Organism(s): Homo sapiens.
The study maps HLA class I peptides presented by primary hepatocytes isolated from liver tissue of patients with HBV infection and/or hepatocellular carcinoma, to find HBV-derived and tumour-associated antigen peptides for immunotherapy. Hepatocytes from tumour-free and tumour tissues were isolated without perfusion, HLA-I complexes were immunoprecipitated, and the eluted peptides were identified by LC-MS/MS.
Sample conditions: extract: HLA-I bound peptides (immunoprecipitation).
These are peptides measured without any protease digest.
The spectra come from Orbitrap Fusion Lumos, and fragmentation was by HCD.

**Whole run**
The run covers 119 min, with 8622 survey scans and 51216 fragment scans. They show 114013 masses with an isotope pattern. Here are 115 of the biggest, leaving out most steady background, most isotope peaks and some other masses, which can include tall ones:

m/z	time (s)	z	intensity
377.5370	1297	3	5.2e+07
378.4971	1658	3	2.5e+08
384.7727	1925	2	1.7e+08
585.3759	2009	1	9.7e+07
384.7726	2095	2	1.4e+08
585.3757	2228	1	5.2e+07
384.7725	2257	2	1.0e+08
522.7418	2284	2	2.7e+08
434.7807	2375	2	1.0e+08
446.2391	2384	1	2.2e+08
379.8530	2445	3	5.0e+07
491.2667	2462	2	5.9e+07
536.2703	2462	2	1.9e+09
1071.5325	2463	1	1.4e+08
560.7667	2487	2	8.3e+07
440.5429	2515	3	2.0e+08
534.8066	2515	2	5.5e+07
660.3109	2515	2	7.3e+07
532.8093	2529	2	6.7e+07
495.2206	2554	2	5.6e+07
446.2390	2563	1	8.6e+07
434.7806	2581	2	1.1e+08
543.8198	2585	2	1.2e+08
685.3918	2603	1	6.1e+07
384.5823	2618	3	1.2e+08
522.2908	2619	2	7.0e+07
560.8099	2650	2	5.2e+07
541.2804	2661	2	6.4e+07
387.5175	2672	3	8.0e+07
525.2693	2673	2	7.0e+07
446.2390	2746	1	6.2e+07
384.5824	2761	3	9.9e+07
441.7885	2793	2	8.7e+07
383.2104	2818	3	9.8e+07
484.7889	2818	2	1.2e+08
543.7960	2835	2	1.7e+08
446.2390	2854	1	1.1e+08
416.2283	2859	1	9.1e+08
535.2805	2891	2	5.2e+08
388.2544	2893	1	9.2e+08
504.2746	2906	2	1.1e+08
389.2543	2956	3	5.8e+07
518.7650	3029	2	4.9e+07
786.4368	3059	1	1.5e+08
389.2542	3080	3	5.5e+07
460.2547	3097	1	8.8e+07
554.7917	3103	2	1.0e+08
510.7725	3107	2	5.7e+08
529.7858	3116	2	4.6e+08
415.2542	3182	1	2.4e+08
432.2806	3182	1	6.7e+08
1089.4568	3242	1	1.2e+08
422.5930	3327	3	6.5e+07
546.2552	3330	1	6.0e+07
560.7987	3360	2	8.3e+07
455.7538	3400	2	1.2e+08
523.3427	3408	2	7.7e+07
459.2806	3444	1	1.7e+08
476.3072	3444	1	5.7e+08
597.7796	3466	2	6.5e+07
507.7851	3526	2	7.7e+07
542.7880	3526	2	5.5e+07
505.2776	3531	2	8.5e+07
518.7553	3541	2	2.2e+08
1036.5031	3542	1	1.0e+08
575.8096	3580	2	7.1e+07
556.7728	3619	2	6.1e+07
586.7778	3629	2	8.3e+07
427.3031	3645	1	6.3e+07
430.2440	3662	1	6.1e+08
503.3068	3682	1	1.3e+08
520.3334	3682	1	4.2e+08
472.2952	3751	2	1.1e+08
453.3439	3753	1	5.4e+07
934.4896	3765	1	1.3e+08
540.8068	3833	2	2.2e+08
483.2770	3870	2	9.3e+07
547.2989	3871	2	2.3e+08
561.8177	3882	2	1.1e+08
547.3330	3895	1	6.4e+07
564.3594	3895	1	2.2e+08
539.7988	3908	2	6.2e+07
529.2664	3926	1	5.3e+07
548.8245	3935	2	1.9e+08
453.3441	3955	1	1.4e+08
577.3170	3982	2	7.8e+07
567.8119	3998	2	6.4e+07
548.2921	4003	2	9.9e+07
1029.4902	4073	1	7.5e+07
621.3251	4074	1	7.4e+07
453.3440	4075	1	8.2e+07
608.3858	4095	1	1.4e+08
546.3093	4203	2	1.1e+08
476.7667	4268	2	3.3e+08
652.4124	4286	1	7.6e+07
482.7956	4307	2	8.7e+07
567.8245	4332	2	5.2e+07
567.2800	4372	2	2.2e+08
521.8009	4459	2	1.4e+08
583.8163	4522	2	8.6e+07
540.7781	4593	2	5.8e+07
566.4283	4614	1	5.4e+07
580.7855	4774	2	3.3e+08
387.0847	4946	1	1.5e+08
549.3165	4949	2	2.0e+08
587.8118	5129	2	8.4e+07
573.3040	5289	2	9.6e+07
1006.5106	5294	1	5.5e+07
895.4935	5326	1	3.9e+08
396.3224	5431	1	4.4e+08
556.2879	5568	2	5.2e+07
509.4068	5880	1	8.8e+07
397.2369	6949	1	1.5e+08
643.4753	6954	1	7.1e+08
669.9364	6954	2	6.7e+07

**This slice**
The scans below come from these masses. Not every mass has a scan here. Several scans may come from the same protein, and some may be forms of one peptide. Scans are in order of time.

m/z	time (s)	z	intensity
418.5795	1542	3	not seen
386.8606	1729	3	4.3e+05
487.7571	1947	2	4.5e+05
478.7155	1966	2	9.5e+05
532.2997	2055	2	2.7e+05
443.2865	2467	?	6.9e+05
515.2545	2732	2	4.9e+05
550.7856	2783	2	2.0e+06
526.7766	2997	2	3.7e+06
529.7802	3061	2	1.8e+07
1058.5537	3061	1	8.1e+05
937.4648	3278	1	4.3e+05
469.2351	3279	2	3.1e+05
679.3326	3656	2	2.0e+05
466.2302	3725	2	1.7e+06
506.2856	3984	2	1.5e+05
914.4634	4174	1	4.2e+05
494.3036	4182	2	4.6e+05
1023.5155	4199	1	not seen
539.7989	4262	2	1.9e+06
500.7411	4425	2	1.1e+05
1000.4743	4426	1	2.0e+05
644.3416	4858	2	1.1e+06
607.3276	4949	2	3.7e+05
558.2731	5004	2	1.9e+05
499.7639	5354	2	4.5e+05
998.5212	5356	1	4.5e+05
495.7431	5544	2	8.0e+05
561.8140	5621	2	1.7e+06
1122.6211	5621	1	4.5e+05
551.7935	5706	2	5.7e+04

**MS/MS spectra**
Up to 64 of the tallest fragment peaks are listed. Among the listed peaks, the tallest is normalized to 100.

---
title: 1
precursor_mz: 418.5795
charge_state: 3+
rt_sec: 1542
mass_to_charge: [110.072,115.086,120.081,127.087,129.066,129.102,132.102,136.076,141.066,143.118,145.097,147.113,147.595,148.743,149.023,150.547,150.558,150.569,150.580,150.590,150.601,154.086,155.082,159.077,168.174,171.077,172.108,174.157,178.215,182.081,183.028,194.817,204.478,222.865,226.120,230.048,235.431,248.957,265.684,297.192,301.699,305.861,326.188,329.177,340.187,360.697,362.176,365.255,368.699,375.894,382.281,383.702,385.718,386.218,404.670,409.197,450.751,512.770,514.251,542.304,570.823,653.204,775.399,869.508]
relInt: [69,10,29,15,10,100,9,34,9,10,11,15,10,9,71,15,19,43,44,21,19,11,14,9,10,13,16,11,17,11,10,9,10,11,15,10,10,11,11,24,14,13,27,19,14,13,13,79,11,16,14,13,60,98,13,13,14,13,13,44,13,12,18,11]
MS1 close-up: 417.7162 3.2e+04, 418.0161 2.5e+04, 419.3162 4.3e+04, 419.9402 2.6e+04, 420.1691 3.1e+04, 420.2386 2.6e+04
Call: not identified

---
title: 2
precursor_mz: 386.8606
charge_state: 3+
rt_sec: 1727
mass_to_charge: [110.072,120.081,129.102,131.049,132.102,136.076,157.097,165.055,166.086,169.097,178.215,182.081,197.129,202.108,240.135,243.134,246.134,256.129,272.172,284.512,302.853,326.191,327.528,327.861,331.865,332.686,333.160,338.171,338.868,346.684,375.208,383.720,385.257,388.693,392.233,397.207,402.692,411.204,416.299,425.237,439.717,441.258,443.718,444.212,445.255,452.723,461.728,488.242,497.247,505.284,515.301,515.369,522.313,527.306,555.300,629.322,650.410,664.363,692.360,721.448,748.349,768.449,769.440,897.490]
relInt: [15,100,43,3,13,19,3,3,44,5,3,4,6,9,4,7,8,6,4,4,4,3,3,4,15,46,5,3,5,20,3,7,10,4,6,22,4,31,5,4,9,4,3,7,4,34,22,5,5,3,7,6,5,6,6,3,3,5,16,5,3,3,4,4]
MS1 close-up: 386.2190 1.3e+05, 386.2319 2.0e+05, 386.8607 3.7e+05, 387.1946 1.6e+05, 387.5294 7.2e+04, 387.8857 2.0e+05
Call: GVQRNHETAF
P(correct): 99%
Explained peaks: 166.086 is y(1) +F, 338.171 is y(3) +TA, 157.097 is b(2) +GV, 441.258 is b(4) +QR, 555.300 is b(5) +N, 692.360 is b(6) +H, 346.684 is b(6)++, 411.204 is b(7)++ +E, 461.728 is b(8)++ +T, 497.247 is b(9)++ +A, 402.692 is b(7)-NH3++, 452.723 is b(8)-H2O++, 488.242 is b(9)-H2O++, 129.102 is a(2), 527.306 is a(5), 664.363 is a(6), 110.072 is H immonium, 120.081 is F immonium

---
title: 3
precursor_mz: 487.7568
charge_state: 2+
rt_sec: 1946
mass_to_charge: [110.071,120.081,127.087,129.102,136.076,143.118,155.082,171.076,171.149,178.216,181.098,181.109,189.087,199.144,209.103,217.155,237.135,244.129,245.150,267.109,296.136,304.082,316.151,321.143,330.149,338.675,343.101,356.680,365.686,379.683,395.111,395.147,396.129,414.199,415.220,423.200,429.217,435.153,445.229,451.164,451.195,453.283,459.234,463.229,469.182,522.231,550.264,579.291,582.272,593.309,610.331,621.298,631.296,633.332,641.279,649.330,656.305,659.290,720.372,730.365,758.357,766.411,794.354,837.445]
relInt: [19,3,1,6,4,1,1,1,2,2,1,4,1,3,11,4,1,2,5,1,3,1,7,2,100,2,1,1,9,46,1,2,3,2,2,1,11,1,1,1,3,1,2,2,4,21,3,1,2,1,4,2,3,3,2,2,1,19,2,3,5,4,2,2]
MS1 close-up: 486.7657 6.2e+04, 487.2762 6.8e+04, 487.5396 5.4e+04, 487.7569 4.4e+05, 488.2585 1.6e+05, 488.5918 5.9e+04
Call: HASPEHVVV
P(correct): 99%
Explained peaks: 217.155 is y(2) +VV, 453.283 is y(4) +HV, 766.411 is y(7) +SPE, 837.445 is y(8) +A, 209.103 is b(2) +HA, 296.136 is b(3) +S, 522.231 is b(5) +PE, 659.290 is b(6) +H, 330.149 is b(6)++, 758.357 is b(7) +V, 379.683 is b(7)++, 429.217 is b(8)++ +V, 199.144 is y(2)-H2O, 641.279 is b(6)-H2O, 321.143 is b(6)-H2O++, 181.109 is a(2), 631.296 is a(6), 730.365 is a(7), 237.135 is internal-HV, 267.109 is internal-EH, 451.195 is internal-SPEH, 463.229 is internal-PEHV, 110.071 is H immonium

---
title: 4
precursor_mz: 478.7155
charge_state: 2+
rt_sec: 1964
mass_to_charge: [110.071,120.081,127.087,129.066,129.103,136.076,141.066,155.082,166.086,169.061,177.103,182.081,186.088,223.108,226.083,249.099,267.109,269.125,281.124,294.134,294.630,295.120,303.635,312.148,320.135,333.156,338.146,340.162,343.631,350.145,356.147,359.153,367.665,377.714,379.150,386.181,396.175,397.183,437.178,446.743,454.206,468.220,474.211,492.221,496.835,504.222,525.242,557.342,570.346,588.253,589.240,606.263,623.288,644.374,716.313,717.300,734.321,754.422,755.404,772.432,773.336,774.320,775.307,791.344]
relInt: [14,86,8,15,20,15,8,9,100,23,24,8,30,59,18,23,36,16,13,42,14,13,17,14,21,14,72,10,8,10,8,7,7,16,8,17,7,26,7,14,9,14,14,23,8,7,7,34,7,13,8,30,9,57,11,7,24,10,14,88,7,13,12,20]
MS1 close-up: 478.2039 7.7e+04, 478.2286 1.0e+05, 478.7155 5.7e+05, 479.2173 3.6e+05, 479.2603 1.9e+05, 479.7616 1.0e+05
Call: EHAPGNQGF
P(correct): 99%
Explained peaks: 166.086 is y(1) +F, 223.108 is y(2) +G, 267.109 is b(2) +EH, 338.146 is b(3) +A, 492.221 is b(5) +PG, 606.263 is b(6) +N, 303.635 is b(6)++, 734.321 is b(7) +Q, 367.665 is b(7)++, 791.344 is b(8) +G, 396.175 is b(8)++, 333.156 is y(3)-H2O, 249.099 is b(2)-H2O, 320.135 is b(3)-H2O, 474.211 is b(5)-H2O, 588.253 is b(6)-H2O, 589.240 is b(6)-NH3, 294.630 is b(6)-H2O++, 295.120 is b(6)-NH3++, 716.313 is b(7)-H2O, 717.300 is b(7)-NH3, 359.153 is b(7)-NH3++, 773.336 is b(8)-H2O, 774.320 is b(8)-NH3, 127.087 is internal-PG-CO, 155.082 is internal-PG, 186.088 is internal-QG, 269.125 is internal-PGN, 340.162 is internal-APGN, 397.183 is internal-PGNQ, 454.206 is internal-PGNQG, 110.071 is H immonium, 120.081 is F immonium

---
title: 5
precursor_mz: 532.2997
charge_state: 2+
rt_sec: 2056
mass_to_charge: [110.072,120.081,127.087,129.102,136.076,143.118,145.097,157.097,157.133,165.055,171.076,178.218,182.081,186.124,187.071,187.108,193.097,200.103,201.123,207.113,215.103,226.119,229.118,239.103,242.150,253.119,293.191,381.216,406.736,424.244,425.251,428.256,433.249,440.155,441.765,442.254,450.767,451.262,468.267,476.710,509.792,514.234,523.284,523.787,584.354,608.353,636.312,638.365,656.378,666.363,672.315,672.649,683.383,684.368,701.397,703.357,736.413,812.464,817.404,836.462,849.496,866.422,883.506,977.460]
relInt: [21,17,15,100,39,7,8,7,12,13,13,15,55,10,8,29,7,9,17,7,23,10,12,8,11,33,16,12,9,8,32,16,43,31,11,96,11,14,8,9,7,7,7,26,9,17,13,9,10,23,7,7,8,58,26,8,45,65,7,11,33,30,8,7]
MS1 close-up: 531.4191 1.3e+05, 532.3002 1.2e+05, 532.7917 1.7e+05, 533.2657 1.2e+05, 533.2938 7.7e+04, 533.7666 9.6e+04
Call: DVIQARKAY
P(correct): 99%
Explained peaks: 182.081 is y(1) +Y, 253.119 is y(2) +A, 381.216 is y(3) +K, 608.353 is y(5) +AR, 736.413 is y(6) +Q, 849.496 is y(7) +I, 425.251 is y(7)++, 215.103 is b(2) +DV, 683.383 is b(6), 441.765 is b(8)++ +KA, 666.363 is b(6)-NH3, 433.249 is b(8)-NH3++, 187.108 is a(2), 523.787 is p-NH3++, 136.076 is Y immonium

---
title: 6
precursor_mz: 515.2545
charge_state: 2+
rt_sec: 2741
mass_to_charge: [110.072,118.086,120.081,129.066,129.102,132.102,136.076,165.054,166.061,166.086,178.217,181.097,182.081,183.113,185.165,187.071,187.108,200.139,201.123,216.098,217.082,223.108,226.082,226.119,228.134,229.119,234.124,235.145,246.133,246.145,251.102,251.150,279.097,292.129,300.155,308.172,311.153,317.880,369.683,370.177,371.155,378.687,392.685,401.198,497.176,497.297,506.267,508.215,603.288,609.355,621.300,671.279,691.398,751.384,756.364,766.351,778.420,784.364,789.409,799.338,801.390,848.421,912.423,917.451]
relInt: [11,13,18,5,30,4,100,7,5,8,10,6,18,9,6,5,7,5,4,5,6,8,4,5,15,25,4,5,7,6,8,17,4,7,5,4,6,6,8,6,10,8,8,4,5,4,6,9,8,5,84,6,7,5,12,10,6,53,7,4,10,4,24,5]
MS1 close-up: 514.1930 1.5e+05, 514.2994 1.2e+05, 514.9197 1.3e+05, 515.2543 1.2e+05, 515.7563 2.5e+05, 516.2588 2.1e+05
Call: IHGPTDYQV
P(correct): 99%
Explained peaks: 118.086 is y(1) +V, 246.145 is y(2) +Q, 251.150 is b(2) +IH, 308.172 is b(3) +G, 621.300 is b(6) +PTD, 311.153 is b(6)++, 784.364 is b(7) +Y, 392.685 is b(7)++, 912.423 is b(8) +Q, 228.134 is y(2)-H2O, 229.119 is y(2)-NH3, 603.288 is b(6)-H2O, 766.351 is b(7)-H2O, 756.364 is a(7), 217.082 is internal-TD, 251.102 is internal-DY-CO, 279.097 is internal-DY, 292.129 is internal-YQ, 371.155 is internal-GPTD, 110.072 is H immonium, 136.076 is Y immonium

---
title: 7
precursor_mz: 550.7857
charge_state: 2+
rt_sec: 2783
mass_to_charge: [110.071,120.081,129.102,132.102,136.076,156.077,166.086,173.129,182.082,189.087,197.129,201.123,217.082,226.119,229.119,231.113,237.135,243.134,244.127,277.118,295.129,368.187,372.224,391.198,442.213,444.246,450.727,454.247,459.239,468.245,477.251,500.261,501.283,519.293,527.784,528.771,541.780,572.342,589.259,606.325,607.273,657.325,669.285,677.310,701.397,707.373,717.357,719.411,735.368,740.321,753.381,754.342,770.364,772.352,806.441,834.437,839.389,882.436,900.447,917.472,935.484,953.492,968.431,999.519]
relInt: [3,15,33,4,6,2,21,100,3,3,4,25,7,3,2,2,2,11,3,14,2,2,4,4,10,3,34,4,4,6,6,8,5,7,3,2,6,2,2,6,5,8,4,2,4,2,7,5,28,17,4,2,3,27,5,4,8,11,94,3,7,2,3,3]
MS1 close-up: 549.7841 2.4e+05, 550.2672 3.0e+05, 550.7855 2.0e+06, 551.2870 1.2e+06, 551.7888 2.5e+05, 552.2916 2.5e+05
Call: TVKDKFSEF
P(correct): 99%
Explained peaks: 166.086 is y(1) +F, 295.129 is y(2) +E, 657.325 is y(5) +KFS, 772.352 is y(6) +D, 900.447 is y(7) +K, 450.727 is y(7)++, 999.519 is y(8) +V, 500.261 is y(8)++, 201.123 is b(2) +TV, 444.246 is b(4) +KD, 572.342 is b(5) +K, 719.411 is b(6) +F, 806.441 is b(7) +S, 935.484 is b(8) +E, 468.245 is b(8)++, 277.118 is y(2)-H2O, 754.342 is y(6)-H2O, 882.436 is y(7)-H2O, 442.213 is y(7)-NH3++, 701.397 is b(6)-H2O, 917.472 is b(8)-H2O, 459.239 is b(8)-H2O++, 173.129 is a(2), 541.780 is p-H2O++, 189.087 is internal-SE-CO, 217.082 is internal-SE, 244.127 is internal-KD, 372.224 is internal-KDK, 391.198 is internal-DKF, 519.293 is internal-KDKF, 120.081 is F immonium

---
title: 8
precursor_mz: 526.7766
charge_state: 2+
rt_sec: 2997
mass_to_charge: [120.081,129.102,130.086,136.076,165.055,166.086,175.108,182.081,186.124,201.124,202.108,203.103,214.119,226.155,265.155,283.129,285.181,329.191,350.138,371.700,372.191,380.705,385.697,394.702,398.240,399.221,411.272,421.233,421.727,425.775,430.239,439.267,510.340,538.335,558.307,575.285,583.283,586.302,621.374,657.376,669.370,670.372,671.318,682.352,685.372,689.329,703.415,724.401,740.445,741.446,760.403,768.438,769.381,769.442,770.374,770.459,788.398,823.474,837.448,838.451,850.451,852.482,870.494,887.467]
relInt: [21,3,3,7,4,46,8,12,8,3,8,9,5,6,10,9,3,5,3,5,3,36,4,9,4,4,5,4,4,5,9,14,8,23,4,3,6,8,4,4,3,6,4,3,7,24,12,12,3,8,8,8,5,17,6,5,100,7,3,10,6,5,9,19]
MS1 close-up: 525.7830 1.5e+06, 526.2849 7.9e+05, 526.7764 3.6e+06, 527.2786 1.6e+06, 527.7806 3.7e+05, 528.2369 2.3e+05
Call: TTM(ox)PKNVVF
P(correct): 99%
Explained peaks: 166.086 is y(1) +F, 265.155 is y(2) +V, 703.415 is y(6), 850.451 is y(7) +M(ox), 203.103 is b(2) +TT, 350.138 is b(3) +M(ox), 575.285 is b(5) +PK, 689.329 is b(6) +N, 788.398 is b(7) +V, 394.702 is b(7)++, 887.467 is b(8) +V, 671.318 is b(6)-H2O, 724.401 is b(7)-CH4SO, 385.697 is b(7)-H2O++, 175.108 is a(2), 760.403 is a(7), 186.124 is internal-NV-CO, 214.119 is internal-NV, 226.155 is internal-PK, 439.267 is internal-PKNV, 538.335 is internal-PKNVV, 120.081 is F immonium

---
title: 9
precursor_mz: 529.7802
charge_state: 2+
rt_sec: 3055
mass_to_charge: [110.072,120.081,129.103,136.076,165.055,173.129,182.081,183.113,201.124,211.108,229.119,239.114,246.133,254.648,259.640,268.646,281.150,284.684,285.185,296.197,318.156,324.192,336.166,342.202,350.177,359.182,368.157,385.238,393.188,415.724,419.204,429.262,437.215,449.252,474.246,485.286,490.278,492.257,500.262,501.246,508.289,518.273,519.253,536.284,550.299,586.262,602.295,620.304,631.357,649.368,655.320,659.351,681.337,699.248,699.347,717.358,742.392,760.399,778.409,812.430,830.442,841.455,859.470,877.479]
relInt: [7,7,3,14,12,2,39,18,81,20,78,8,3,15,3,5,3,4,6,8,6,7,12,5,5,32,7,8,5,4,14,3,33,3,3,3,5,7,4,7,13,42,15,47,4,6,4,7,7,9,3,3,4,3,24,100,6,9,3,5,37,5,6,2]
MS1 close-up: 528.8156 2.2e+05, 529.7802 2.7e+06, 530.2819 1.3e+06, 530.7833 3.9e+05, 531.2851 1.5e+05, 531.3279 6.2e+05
Call: EVIPTHTVY
P(correct): 99%
Explained peaks: 182.081 is y(1) +Y, 281.150 is y(2) +V, 519.253 is y(4) +HT, 620.304 is y(5) +T, 717.358 is y(6) +P, 359.182 is y(6)++, 830.442 is y(7) +I, 415.724 is y(7)++, 229.119 is b(2) +EV, 342.202 is b(3) +I, 778.409 is b(7), 877.479 is b(8) +V, 501.246 is y(4)-H2O, 602.295 is y(5)-H2O, 699.347 is y(6)-H2O, 350.177 is y(6)-H2O++, 812.430 is y(7)-H2O, 211.108 is b(2)-H2O, 324.192 is b(3)-H2O, 659.351 is b(6)-H2O, 760.399 is b(7)-H2O, 859.470 is b(8)-H2O, 201.124 is a(2), 239.114 is internal-TH, 318.156 is internal-PTH-H2O, 336.166 is internal-PTH, 437.215 is internal-PTHT, 449.252 is internal-IPTH, 536.284 is internal-PTHTV, 110.072 is H immonium, 136.076 is Y immonium

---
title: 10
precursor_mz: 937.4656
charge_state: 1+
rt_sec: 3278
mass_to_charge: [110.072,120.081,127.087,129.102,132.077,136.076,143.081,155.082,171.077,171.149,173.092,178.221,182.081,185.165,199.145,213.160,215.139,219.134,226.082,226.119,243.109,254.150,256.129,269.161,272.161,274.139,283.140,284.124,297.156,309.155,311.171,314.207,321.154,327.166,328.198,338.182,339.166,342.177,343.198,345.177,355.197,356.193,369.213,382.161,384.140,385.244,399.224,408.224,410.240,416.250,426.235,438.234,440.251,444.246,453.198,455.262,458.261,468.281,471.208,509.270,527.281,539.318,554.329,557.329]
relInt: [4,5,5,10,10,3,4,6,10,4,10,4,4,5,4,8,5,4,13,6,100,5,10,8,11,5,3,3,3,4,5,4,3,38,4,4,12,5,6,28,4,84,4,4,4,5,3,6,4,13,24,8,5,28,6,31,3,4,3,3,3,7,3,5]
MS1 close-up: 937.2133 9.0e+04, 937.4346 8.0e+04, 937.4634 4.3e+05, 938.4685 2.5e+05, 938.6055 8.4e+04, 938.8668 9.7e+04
Call: NQIVVSDY
P(correct): 98%
Explained peaks: 182.081 is y(1) +Y, 384.140 is y(3) +SD, 243.109 is b(2) +NQ, 356.193 is b(3) +I, 455.262 is b(4) +V, 554.329 is b(5) +V, 438.234 is b(4)-NH3, 328.198 is a(3), 136.076 is Y immonium

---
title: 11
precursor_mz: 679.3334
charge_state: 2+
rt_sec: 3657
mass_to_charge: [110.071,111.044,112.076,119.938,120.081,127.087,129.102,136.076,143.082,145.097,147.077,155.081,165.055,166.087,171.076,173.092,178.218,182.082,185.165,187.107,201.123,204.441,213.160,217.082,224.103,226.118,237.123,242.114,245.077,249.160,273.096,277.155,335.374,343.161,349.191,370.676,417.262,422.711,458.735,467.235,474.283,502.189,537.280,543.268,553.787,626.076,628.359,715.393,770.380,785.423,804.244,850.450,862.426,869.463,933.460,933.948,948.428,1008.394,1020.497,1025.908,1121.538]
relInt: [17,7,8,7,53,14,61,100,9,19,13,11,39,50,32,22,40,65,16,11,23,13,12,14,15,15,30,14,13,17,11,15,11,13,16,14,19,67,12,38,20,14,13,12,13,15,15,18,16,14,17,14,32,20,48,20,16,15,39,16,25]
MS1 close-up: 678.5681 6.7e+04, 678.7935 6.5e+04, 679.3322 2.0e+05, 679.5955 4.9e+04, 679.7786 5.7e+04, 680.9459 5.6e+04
Call: RIFGPGSM(ox)ASTAF
P(correct): 99%
Explained peaks: 166.087 is y(1) +F, 237.123 is y(2) +A, 417.262 is b(3) +RIF, 474.283 is b(4) +G, 628.359 is b(6) +PG, 715.393 is b(7) +S, 862.426 is b(8) +M(ox), 933.460 is b(9) +A, 467.235 is b(9)++, 1020.497 is b(10) +S, 1121.538 is b(11) +T, 349.191 is b(7)-H2O++, 422.711 is b(8)-H2O++, 869.463 is b(9)-CH4SO, 224.103 is internal-PGS-H2O, 242.114 is internal-PGS, 120.081 is F immonium

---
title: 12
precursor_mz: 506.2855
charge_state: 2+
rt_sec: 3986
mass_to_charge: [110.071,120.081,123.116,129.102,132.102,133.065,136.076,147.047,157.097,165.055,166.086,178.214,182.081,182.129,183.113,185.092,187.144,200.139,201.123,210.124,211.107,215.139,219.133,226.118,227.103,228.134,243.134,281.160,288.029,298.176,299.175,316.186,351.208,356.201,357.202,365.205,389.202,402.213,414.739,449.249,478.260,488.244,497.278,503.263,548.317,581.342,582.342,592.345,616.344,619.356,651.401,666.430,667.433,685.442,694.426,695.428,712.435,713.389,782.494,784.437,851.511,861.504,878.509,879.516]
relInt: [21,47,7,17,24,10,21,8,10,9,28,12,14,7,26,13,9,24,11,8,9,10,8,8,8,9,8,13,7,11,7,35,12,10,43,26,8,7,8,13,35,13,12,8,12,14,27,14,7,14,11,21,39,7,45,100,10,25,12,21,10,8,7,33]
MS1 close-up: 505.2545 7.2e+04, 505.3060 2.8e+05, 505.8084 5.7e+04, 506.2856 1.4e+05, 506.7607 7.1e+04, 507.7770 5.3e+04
Call: QVAPLTHVF
P(correct): 99%
Explained peaks: 166.086 is y(1) +F, 402.213 is y(3) +HV, 503.263 is y(4) +T, 616.344 is y(5) +L, 357.202 is y(6)++ +P, 784.437 is y(7) +A, 228.134 is b(2) +QV, 299.175 is b(3) +A, 210.124 is b(2)-H2O, 211.107 is b(2)-NH3, 281.160 is b(3)-H2O, 592.345 is b(6)-H2O, 365.205 is b(7)-H2O++, 414.739 is b(8)-H2O++, 200.139 is a(2), 497.278 is p-H2O++, 449.249 is internal-PLTH, 548.317 is internal-PLTHV, 110.071 is H immonium, 120.081 is F immonium

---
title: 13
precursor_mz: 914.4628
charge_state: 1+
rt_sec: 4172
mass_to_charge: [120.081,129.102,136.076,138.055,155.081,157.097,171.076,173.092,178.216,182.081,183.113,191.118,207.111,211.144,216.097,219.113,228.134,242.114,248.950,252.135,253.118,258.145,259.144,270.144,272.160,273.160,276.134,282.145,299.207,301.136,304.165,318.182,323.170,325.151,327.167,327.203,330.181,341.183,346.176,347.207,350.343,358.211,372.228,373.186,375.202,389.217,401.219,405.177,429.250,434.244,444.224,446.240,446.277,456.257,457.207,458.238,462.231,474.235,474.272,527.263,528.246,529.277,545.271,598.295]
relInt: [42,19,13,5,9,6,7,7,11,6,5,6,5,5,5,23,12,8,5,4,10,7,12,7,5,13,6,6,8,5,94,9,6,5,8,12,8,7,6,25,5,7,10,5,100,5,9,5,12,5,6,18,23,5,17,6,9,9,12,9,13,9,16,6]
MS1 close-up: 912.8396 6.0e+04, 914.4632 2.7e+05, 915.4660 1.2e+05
Call: GVFAVSTAY
P(correct): 90%
Explained peaks: 182.081 is y(1) +Y, 253.118 is y(2) +A, 157.097 is b(2) +GV, 304.165 is b(3) +F, 375.202 is b(4) +A, 474.272 is b(5) +V, 456.257 is b(5)-H2O, 129.102 is a(2), 347.207 is a(4), 446.277 is a(5), 258.145 is internal-AVS, 318.182 is internal-VFA, 120.081 is F immonium, 136.076 is Y immonium

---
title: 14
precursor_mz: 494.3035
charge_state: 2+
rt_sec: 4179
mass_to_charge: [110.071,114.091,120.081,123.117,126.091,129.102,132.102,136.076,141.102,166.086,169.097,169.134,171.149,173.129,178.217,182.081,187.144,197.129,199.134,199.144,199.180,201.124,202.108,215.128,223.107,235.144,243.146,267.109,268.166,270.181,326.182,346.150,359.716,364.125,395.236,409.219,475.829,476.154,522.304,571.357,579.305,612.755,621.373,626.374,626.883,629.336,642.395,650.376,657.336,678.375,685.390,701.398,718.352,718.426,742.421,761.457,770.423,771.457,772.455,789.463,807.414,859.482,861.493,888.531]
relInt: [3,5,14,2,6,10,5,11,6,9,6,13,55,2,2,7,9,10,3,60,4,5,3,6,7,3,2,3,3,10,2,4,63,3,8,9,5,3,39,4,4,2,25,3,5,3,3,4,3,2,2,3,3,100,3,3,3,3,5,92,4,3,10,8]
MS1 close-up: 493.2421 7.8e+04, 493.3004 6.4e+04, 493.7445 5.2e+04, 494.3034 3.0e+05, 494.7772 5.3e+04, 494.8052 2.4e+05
Call: VVAPVLSRF
P(correct): 99%
Explained peaks: 166.086 is y(1) +F, 409.219 is y(3) +SR, 522.304 is y(4) +L, 621.373 is y(5) +V, 718.426 is y(6) +P, 359.716 is y(6)++, 789.463 is y(7) +A, 395.236 is y(7)++, 888.531 is y(8) +V, 199.144 is b(2) +VV, 270.181 is b(3) +A, 701.398 is y(6)-NH3, 771.457 is y(7)-H2O, 171.149 is a(2), 141.102 is internal-AP-CO, 169.097 is internal-AP, 169.134 is internal-PV-CO, 173.129 is internal-LS-CO, 197.129 is internal-PV, 201.124 is internal-LS, 268.166 is internal-VAP, 120.081 is F immonium

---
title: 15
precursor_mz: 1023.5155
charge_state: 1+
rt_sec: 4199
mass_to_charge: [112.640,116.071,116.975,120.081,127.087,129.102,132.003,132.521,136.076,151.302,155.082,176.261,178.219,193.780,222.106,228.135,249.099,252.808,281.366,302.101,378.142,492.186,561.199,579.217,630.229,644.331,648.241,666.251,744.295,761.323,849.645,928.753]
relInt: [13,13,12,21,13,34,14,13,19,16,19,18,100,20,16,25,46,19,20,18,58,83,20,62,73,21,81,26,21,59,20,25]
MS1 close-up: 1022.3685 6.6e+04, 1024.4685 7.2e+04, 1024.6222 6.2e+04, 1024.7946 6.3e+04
Call: (pyro)-QHENSSLLL
P(correct): 99%
Explained peaks: 249.099 is b(2) +(pyro)-QH, 378.142 is b(3) +E, 492.186 is b(4) +N, 579.217 is b(5) +S, 666.251 is b(6) +S, 648.241 is b(6)-H2O, 761.323 is b(7)-H2O

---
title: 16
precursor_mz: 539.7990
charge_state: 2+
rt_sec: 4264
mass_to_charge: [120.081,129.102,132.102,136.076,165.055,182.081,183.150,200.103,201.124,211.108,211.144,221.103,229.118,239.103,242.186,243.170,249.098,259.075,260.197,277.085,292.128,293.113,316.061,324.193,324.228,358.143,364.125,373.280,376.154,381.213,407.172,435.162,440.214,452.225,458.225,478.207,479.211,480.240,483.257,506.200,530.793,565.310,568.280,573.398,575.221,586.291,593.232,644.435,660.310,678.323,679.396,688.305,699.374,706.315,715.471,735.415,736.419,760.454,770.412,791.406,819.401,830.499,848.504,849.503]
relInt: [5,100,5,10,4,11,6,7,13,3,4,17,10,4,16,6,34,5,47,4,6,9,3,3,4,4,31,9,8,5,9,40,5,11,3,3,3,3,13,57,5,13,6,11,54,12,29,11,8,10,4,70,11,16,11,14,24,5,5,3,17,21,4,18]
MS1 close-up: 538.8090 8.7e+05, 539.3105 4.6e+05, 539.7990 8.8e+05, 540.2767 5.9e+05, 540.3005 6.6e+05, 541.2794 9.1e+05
Call: (pyro)-QHDAASLLKL
P(correct): 99%
Explained peaks: 132.102 is y(1) +L, 260.197 is y(2) +K, 373.280 is y(3) +L, 573.398 is y(5) +SL, 644.435 is y(6) +A, 715.471 is y(7) +A, 830.499 is y(8) +D, 249.098 is b(2) +(pyro)-QH, 364.125 is b(3) +D, 435.162 is b(4) +A, 506.200 is b(5) +A, 593.232 is b(6) +S, 706.315 is b(7) +L, 819.401 is b(8) +L, 242.186 is y(2)-H2O, 243.170 is y(2)-NH3, 575.221 is b(6)-H2O, 688.305 is b(7)-H2O, 221.103 is a(2), 478.207 is a(5), 678.323 is a(7), 791.406 is a(8), 530.793 is p-H2O++, 201.124 is internal-SL
Likely also present: EVIGLLGGRY, charge 2, m/z 538.81; its peaks: 182.081 is y(1), 229.118 is b(2), 452.225 is y(4), 565.310 is y(5), 735.415 is y(7), 848.504 is y(8)

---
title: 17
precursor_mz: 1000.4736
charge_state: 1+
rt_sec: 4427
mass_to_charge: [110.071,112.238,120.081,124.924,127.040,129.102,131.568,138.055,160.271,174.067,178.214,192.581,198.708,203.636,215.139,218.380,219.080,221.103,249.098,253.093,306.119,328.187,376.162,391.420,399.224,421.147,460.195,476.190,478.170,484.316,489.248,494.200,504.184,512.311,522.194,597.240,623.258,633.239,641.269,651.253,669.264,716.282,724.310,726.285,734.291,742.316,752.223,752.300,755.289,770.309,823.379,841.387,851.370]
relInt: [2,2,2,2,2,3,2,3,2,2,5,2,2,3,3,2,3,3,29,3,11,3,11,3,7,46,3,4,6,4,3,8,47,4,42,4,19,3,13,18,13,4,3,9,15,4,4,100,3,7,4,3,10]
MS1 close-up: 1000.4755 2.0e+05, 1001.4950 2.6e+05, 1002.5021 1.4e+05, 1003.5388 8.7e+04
Call: (pyro)-QHGDTFTVL
P(correct): 99%
Explained peaks: 249.098 is b(2) +(pyro)-QH, 306.119 is b(3) +G, 421.147 is b(4) +D, 522.194 is b(5) +T, 669.264 is b(6) +F, 770.309 is b(7) +T, 504.184 is b(5)-H2O, 651.253 is b(6)-H2O, 752.300 is b(7)-H2O, 851.370 is b(8)-H2O, 221.103 is a(2), 494.200 is a(5), 641.269 is a(6), 742.316 is a(7), 110.071 is H immonium, 120.081 is F immonium

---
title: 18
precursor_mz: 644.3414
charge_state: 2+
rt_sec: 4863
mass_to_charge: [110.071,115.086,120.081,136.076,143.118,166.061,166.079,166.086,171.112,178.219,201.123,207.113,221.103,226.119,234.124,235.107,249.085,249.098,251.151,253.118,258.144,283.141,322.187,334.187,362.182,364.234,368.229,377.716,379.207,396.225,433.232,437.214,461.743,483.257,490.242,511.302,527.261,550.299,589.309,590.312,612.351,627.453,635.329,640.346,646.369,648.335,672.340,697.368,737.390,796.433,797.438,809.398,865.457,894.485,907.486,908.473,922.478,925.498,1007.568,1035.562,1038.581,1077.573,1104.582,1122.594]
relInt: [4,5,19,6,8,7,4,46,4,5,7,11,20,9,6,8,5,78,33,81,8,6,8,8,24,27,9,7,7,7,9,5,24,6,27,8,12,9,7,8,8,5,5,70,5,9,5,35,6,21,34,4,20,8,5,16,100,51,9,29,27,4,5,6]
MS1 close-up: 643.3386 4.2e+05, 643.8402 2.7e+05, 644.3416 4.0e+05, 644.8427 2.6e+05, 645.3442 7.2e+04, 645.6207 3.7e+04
Call: IHIFEPQGISF
P(correct): 99%
Explained peaks: 166.086 is y(1) +F, 253.118 is y(2) +S, 648.335 is y(6), 251.151 is b(2) +IH, 364.234 is b(3) +I, 511.302 is b(4) +F, 640.346 is b(5) +E, 865.457 is b(7) +PQ, 433.232 is b(7)++, 922.478 is b(8) +G, 461.743 is b(8)++, 1035.562 is b(9) +I, 1122.594 is b(10) +S, 235.107 is y(2)-H2O, 1104.582 is b(10)-H2O, 612.351 is a(5), 894.485 is a(8), 1007.568 is a(9), 635.329 is p-H2O++, 143.118 is internal-GI-CO, 171.112 is internal-GI, 201.123 is internal-IS, 226.119 is internal-PQ, 258.144 is internal-GIS, 283.141 is internal-PQG, 396.225 is internal-PQGI, 483.257 is internal-PQGIS, 527.261 is internal-HIFE, 110.071 is H immonium, 120.081 is F immonium

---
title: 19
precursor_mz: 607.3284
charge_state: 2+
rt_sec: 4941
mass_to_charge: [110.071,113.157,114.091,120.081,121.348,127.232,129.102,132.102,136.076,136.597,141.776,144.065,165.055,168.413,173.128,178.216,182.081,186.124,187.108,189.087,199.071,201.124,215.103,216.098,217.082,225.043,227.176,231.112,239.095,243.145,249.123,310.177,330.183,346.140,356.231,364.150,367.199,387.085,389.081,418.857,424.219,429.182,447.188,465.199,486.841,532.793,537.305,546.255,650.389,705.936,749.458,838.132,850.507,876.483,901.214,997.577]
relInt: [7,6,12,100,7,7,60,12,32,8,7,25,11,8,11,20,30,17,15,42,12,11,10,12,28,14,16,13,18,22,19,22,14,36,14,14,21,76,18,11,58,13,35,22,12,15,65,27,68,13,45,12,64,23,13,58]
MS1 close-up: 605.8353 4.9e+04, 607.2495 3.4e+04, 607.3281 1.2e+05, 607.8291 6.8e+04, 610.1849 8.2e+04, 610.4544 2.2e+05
Call: DTFTVLLGGKY
P(correct): 99%
Explained peaks: 182.081 is y(1) +Y, 310.177 is y(2) +K, 367.199 is y(3) +G, 424.219 is y(4) +G, 537.305 is y(5) +L, 650.389 is y(6) +L, 749.458 is y(7) +V, 850.507 is y(8) +T, 997.577 is y(9) +F, 217.082 is b(2) +DT, 364.150 is b(3) +F, 465.199 is b(4) +T, 199.071 is b(2)-H2O, 346.140 is b(3)-H2O, 447.188 is b(4)-H2O, 546.255 is b(5)-H2O, 189.087 is a(2), 173.128 is internal-TV-CO, 186.124 is internal-GK, 201.124 is internal-TV, 227.176 is internal-LL, 231.112 is internal-TF-H2O, 243.145 is internal-GGK, 249.123 is internal-TF, 356.231 is internal-LGGK, 120.081 is F immonium, 136.076 is Y immonium

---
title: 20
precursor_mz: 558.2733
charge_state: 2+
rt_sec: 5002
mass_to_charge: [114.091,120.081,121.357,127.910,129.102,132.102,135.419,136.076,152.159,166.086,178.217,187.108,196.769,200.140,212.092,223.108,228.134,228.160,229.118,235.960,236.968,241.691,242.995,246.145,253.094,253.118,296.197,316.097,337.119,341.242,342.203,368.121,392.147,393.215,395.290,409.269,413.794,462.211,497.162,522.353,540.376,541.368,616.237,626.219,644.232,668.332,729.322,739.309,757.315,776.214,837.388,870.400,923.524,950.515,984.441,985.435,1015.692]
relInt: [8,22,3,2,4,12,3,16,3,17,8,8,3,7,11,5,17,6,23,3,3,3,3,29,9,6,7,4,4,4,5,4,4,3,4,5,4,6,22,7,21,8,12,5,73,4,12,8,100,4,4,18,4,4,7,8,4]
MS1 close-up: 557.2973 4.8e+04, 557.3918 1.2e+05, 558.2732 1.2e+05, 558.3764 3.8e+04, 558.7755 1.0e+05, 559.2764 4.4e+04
Call: DHDEFIINL
P(correct): 99%
Explained peaks: 132.102 is y(1) +L, 246.145 is y(2) +N, 253.094 is b(2) +DH, 368.121 is b(3) +D, 497.162 is b(4) +E, 644.232 is b(5) +F, 757.315 is b(6) +I, 870.400 is b(7) +I, 984.441 is b(8) +N, 114.091 is y(1)-H2O, 228.134 is y(2)-H2O, 229.118 is y(2)-NH3, 342.203 is y(3)-NH3, 626.219 is b(5)-H2O, 739.309 is b(6)-H2O, 616.237 is a(5), 729.322 is a(6), 392.147 is internal-DEF, 120.081 is F immonium

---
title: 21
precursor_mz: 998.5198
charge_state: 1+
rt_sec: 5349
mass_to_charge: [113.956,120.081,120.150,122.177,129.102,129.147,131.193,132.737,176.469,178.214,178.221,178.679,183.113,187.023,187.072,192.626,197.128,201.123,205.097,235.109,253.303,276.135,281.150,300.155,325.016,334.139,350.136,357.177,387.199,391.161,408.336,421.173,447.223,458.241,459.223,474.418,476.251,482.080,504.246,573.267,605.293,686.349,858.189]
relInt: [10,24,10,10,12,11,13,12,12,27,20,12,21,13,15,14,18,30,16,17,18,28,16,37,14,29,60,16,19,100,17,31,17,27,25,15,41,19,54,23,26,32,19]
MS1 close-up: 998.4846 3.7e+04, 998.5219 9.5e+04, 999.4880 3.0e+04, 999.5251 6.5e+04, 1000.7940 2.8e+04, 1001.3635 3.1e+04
Call: GFADIITVY
P(correct): 95%
Explained peaks: 281.150 is y(2) +VY, 205.097 is b(2) +GF, 276.135 is b(3) +A, 391.161 is b(4) +D, 504.246 is b(5) +I, 476.251 is a(5), 300.155 is internal-ADI, 334.139 is internal-FAD, 447.223 is internal-FADI, 120.081 is F immonium

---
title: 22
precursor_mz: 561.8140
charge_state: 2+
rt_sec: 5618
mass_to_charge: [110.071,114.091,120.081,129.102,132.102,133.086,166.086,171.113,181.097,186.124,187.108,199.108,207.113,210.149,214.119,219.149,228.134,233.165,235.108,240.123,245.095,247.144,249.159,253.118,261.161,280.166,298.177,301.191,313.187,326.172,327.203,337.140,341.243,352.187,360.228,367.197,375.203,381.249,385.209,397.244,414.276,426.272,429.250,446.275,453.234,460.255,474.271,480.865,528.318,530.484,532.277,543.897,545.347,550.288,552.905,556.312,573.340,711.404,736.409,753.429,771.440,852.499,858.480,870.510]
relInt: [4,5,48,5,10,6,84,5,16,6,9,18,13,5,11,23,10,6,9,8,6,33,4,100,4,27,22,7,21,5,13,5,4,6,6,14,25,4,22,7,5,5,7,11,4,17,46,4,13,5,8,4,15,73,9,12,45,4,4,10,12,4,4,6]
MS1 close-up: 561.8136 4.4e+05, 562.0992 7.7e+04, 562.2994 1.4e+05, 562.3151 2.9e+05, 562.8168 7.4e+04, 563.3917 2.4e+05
Call: VFINVPTVSF
P(correct): 99%
Explained peaks: 166.086 is y(1) +F, 253.118 is y(2) +S, 352.187 is y(3) +V, 453.234 is y(4) +T, 550.288 is y(5) +P, 247.144 is b(2) +VF, 360.228 is b(3) +I, 474.271 is b(4) +N, 573.340 is b(5) +V, 771.440 is b(7) +PT, 870.510 is b(8) +V, 235.108 is y(2)-H2O, 532.277 is y(5)-H2O, 858.480 is y(8)-H2O, 556.312 is b(5)-NH3, 753.429 is b(7)-H2O, 852.499 is b(8)-H2O, 219.149 is a(2), 446.275 is a(4), 545.347 is a(5), 171.113 is internal-PT-CO, 181.097 is internal-PT-H2O, 186.124 is internal-NV-CO, 187.108 is internal-VS, 199.108 is internal-PT, 214.119 is internal-NV, 228.134 is internal-IN, 233.165 is internal-FI-CO, 261.161 is internal-FI, 280.166 is internal-VPT-H2O, 298.177 is internal-VPT, 327.203 is internal-INV, 375.203 is internal-FIN, 385.209 is internal-PTVS, 397.244 is internal-VPTV, 120.081 is F immonium

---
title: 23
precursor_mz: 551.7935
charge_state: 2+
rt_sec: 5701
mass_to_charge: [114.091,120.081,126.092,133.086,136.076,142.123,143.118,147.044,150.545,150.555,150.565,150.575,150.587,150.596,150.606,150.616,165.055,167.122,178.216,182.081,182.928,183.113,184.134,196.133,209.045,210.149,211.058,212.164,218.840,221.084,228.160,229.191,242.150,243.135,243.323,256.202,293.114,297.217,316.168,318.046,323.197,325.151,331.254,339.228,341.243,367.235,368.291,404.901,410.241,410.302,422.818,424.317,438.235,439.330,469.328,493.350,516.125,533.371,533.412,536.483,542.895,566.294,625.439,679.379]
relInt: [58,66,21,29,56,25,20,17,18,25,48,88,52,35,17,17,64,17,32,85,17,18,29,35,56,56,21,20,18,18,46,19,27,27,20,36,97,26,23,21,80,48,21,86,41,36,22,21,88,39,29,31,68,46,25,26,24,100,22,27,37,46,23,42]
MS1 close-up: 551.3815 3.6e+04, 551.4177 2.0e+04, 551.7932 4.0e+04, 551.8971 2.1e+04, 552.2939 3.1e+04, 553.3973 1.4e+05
Call: (pyro)-QVNIQIIEY
P(correct): 99%
Explained peaks: 182.081 is y(1) +Y, 325.151 is b(3) +(pyro)-QVN, 438.235 is b(4) +I, 566.294 is b(5) +Q, 679.379 is b(6) +I, 293.114 is y(2)-H2O, 183.113 is a(2), 410.241 is a(4), 136.076 is Y immonium

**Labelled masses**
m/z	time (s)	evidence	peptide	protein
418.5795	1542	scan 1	no label	-
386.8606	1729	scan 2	GVQRNHETAF	MCL1
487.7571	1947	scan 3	HASPEHVVV	ITIH4
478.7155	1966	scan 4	EHAPGNQGF	CES3
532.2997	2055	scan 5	DVIQARKAY	NEB
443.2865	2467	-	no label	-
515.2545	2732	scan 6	IHGPTDYQV	BTBD1 (or a close relative)
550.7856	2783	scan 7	TVKDKFSEF	APOC3
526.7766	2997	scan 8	TTM(ox)PKNVVF	ITIH4
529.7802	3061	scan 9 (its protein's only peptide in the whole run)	EVIPTHTVY	TADA1 (rests on one peptide)
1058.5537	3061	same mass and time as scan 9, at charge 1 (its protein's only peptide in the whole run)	EVIPTHTVY	TADA1 (rests on one peptide)
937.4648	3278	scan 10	NQIVVSDY	CCT4
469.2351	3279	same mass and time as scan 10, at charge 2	NQIVVSDY	CCT4
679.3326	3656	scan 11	RIFGPGSM(ox)ASTAF	RIPOR1
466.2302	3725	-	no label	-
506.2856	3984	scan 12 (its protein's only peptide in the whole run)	QVAPLTHVF	TRIM55 (rests on one peptide)
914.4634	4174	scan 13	GVFAVSTAY	NEB
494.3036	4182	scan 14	VVAPVLSRF	GGT5
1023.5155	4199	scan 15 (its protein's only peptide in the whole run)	(pyro)-QHENSSLLL	BRCA1 (rests on one peptide)
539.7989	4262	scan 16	(pyro)-QHDAASLLKL	ARHGAP18
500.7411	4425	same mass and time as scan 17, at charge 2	(pyro)-QHGDTFTVL	CYP7B1
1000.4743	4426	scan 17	(pyro)-QHGDTFTVL	CYP7B1
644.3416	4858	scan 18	IHIFEPQGISF	ITIH4
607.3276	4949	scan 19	DTFTVLLGGKY	CYP7B1
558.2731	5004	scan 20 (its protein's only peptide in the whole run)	DHDEFIINL	DYNC2H1 (rests on one peptide)
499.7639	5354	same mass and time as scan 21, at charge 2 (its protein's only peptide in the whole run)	GFADIITVY	PRMT2 (rests on one peptide)
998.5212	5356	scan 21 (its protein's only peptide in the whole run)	GFADIITVY	PRMT2 (rests on one peptide)
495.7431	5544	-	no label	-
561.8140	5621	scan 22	VFINVPTVSF	CES3
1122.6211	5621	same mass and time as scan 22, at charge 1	VFINVPTVSF	CES3
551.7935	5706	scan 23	(pyro)-QVNIQIIEY	BTBD1

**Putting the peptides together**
- Scans 3, 8 and 18: 3 peptides of Inter-alpha-trypsin inhibitor heavy chain H4 (ITIH4, Q14624). These scans cover residues 176-186, 269-277 and 795-803 of its 930 residues.
- Scans 4 and 22: 2 peptides of Carboxylesterase 3 (CES3, Q6UWW8). These scans cover residues 191-199 and 416-425 of its 571 residues.
- Scans 5 and 13: 2 peptides of Nebulin (NEB, P20929). These scans cover residues 3854-3862 and 8426-8434 of its 8525 residues.
- Scans 6 and 23: 2 peptides of BTB/POZ domain-containing protein 1 (BTBD1, Q9H0C5). These scans cover residues 370-385 of its 482 residues. 1 of the peptides could also come from a close relative.
- Scans 17 and 19: 2 peptides of Cytochrome P450 7B1 (CYP7B1, O75881). These scans cover residues 76-89 of its 506 residues.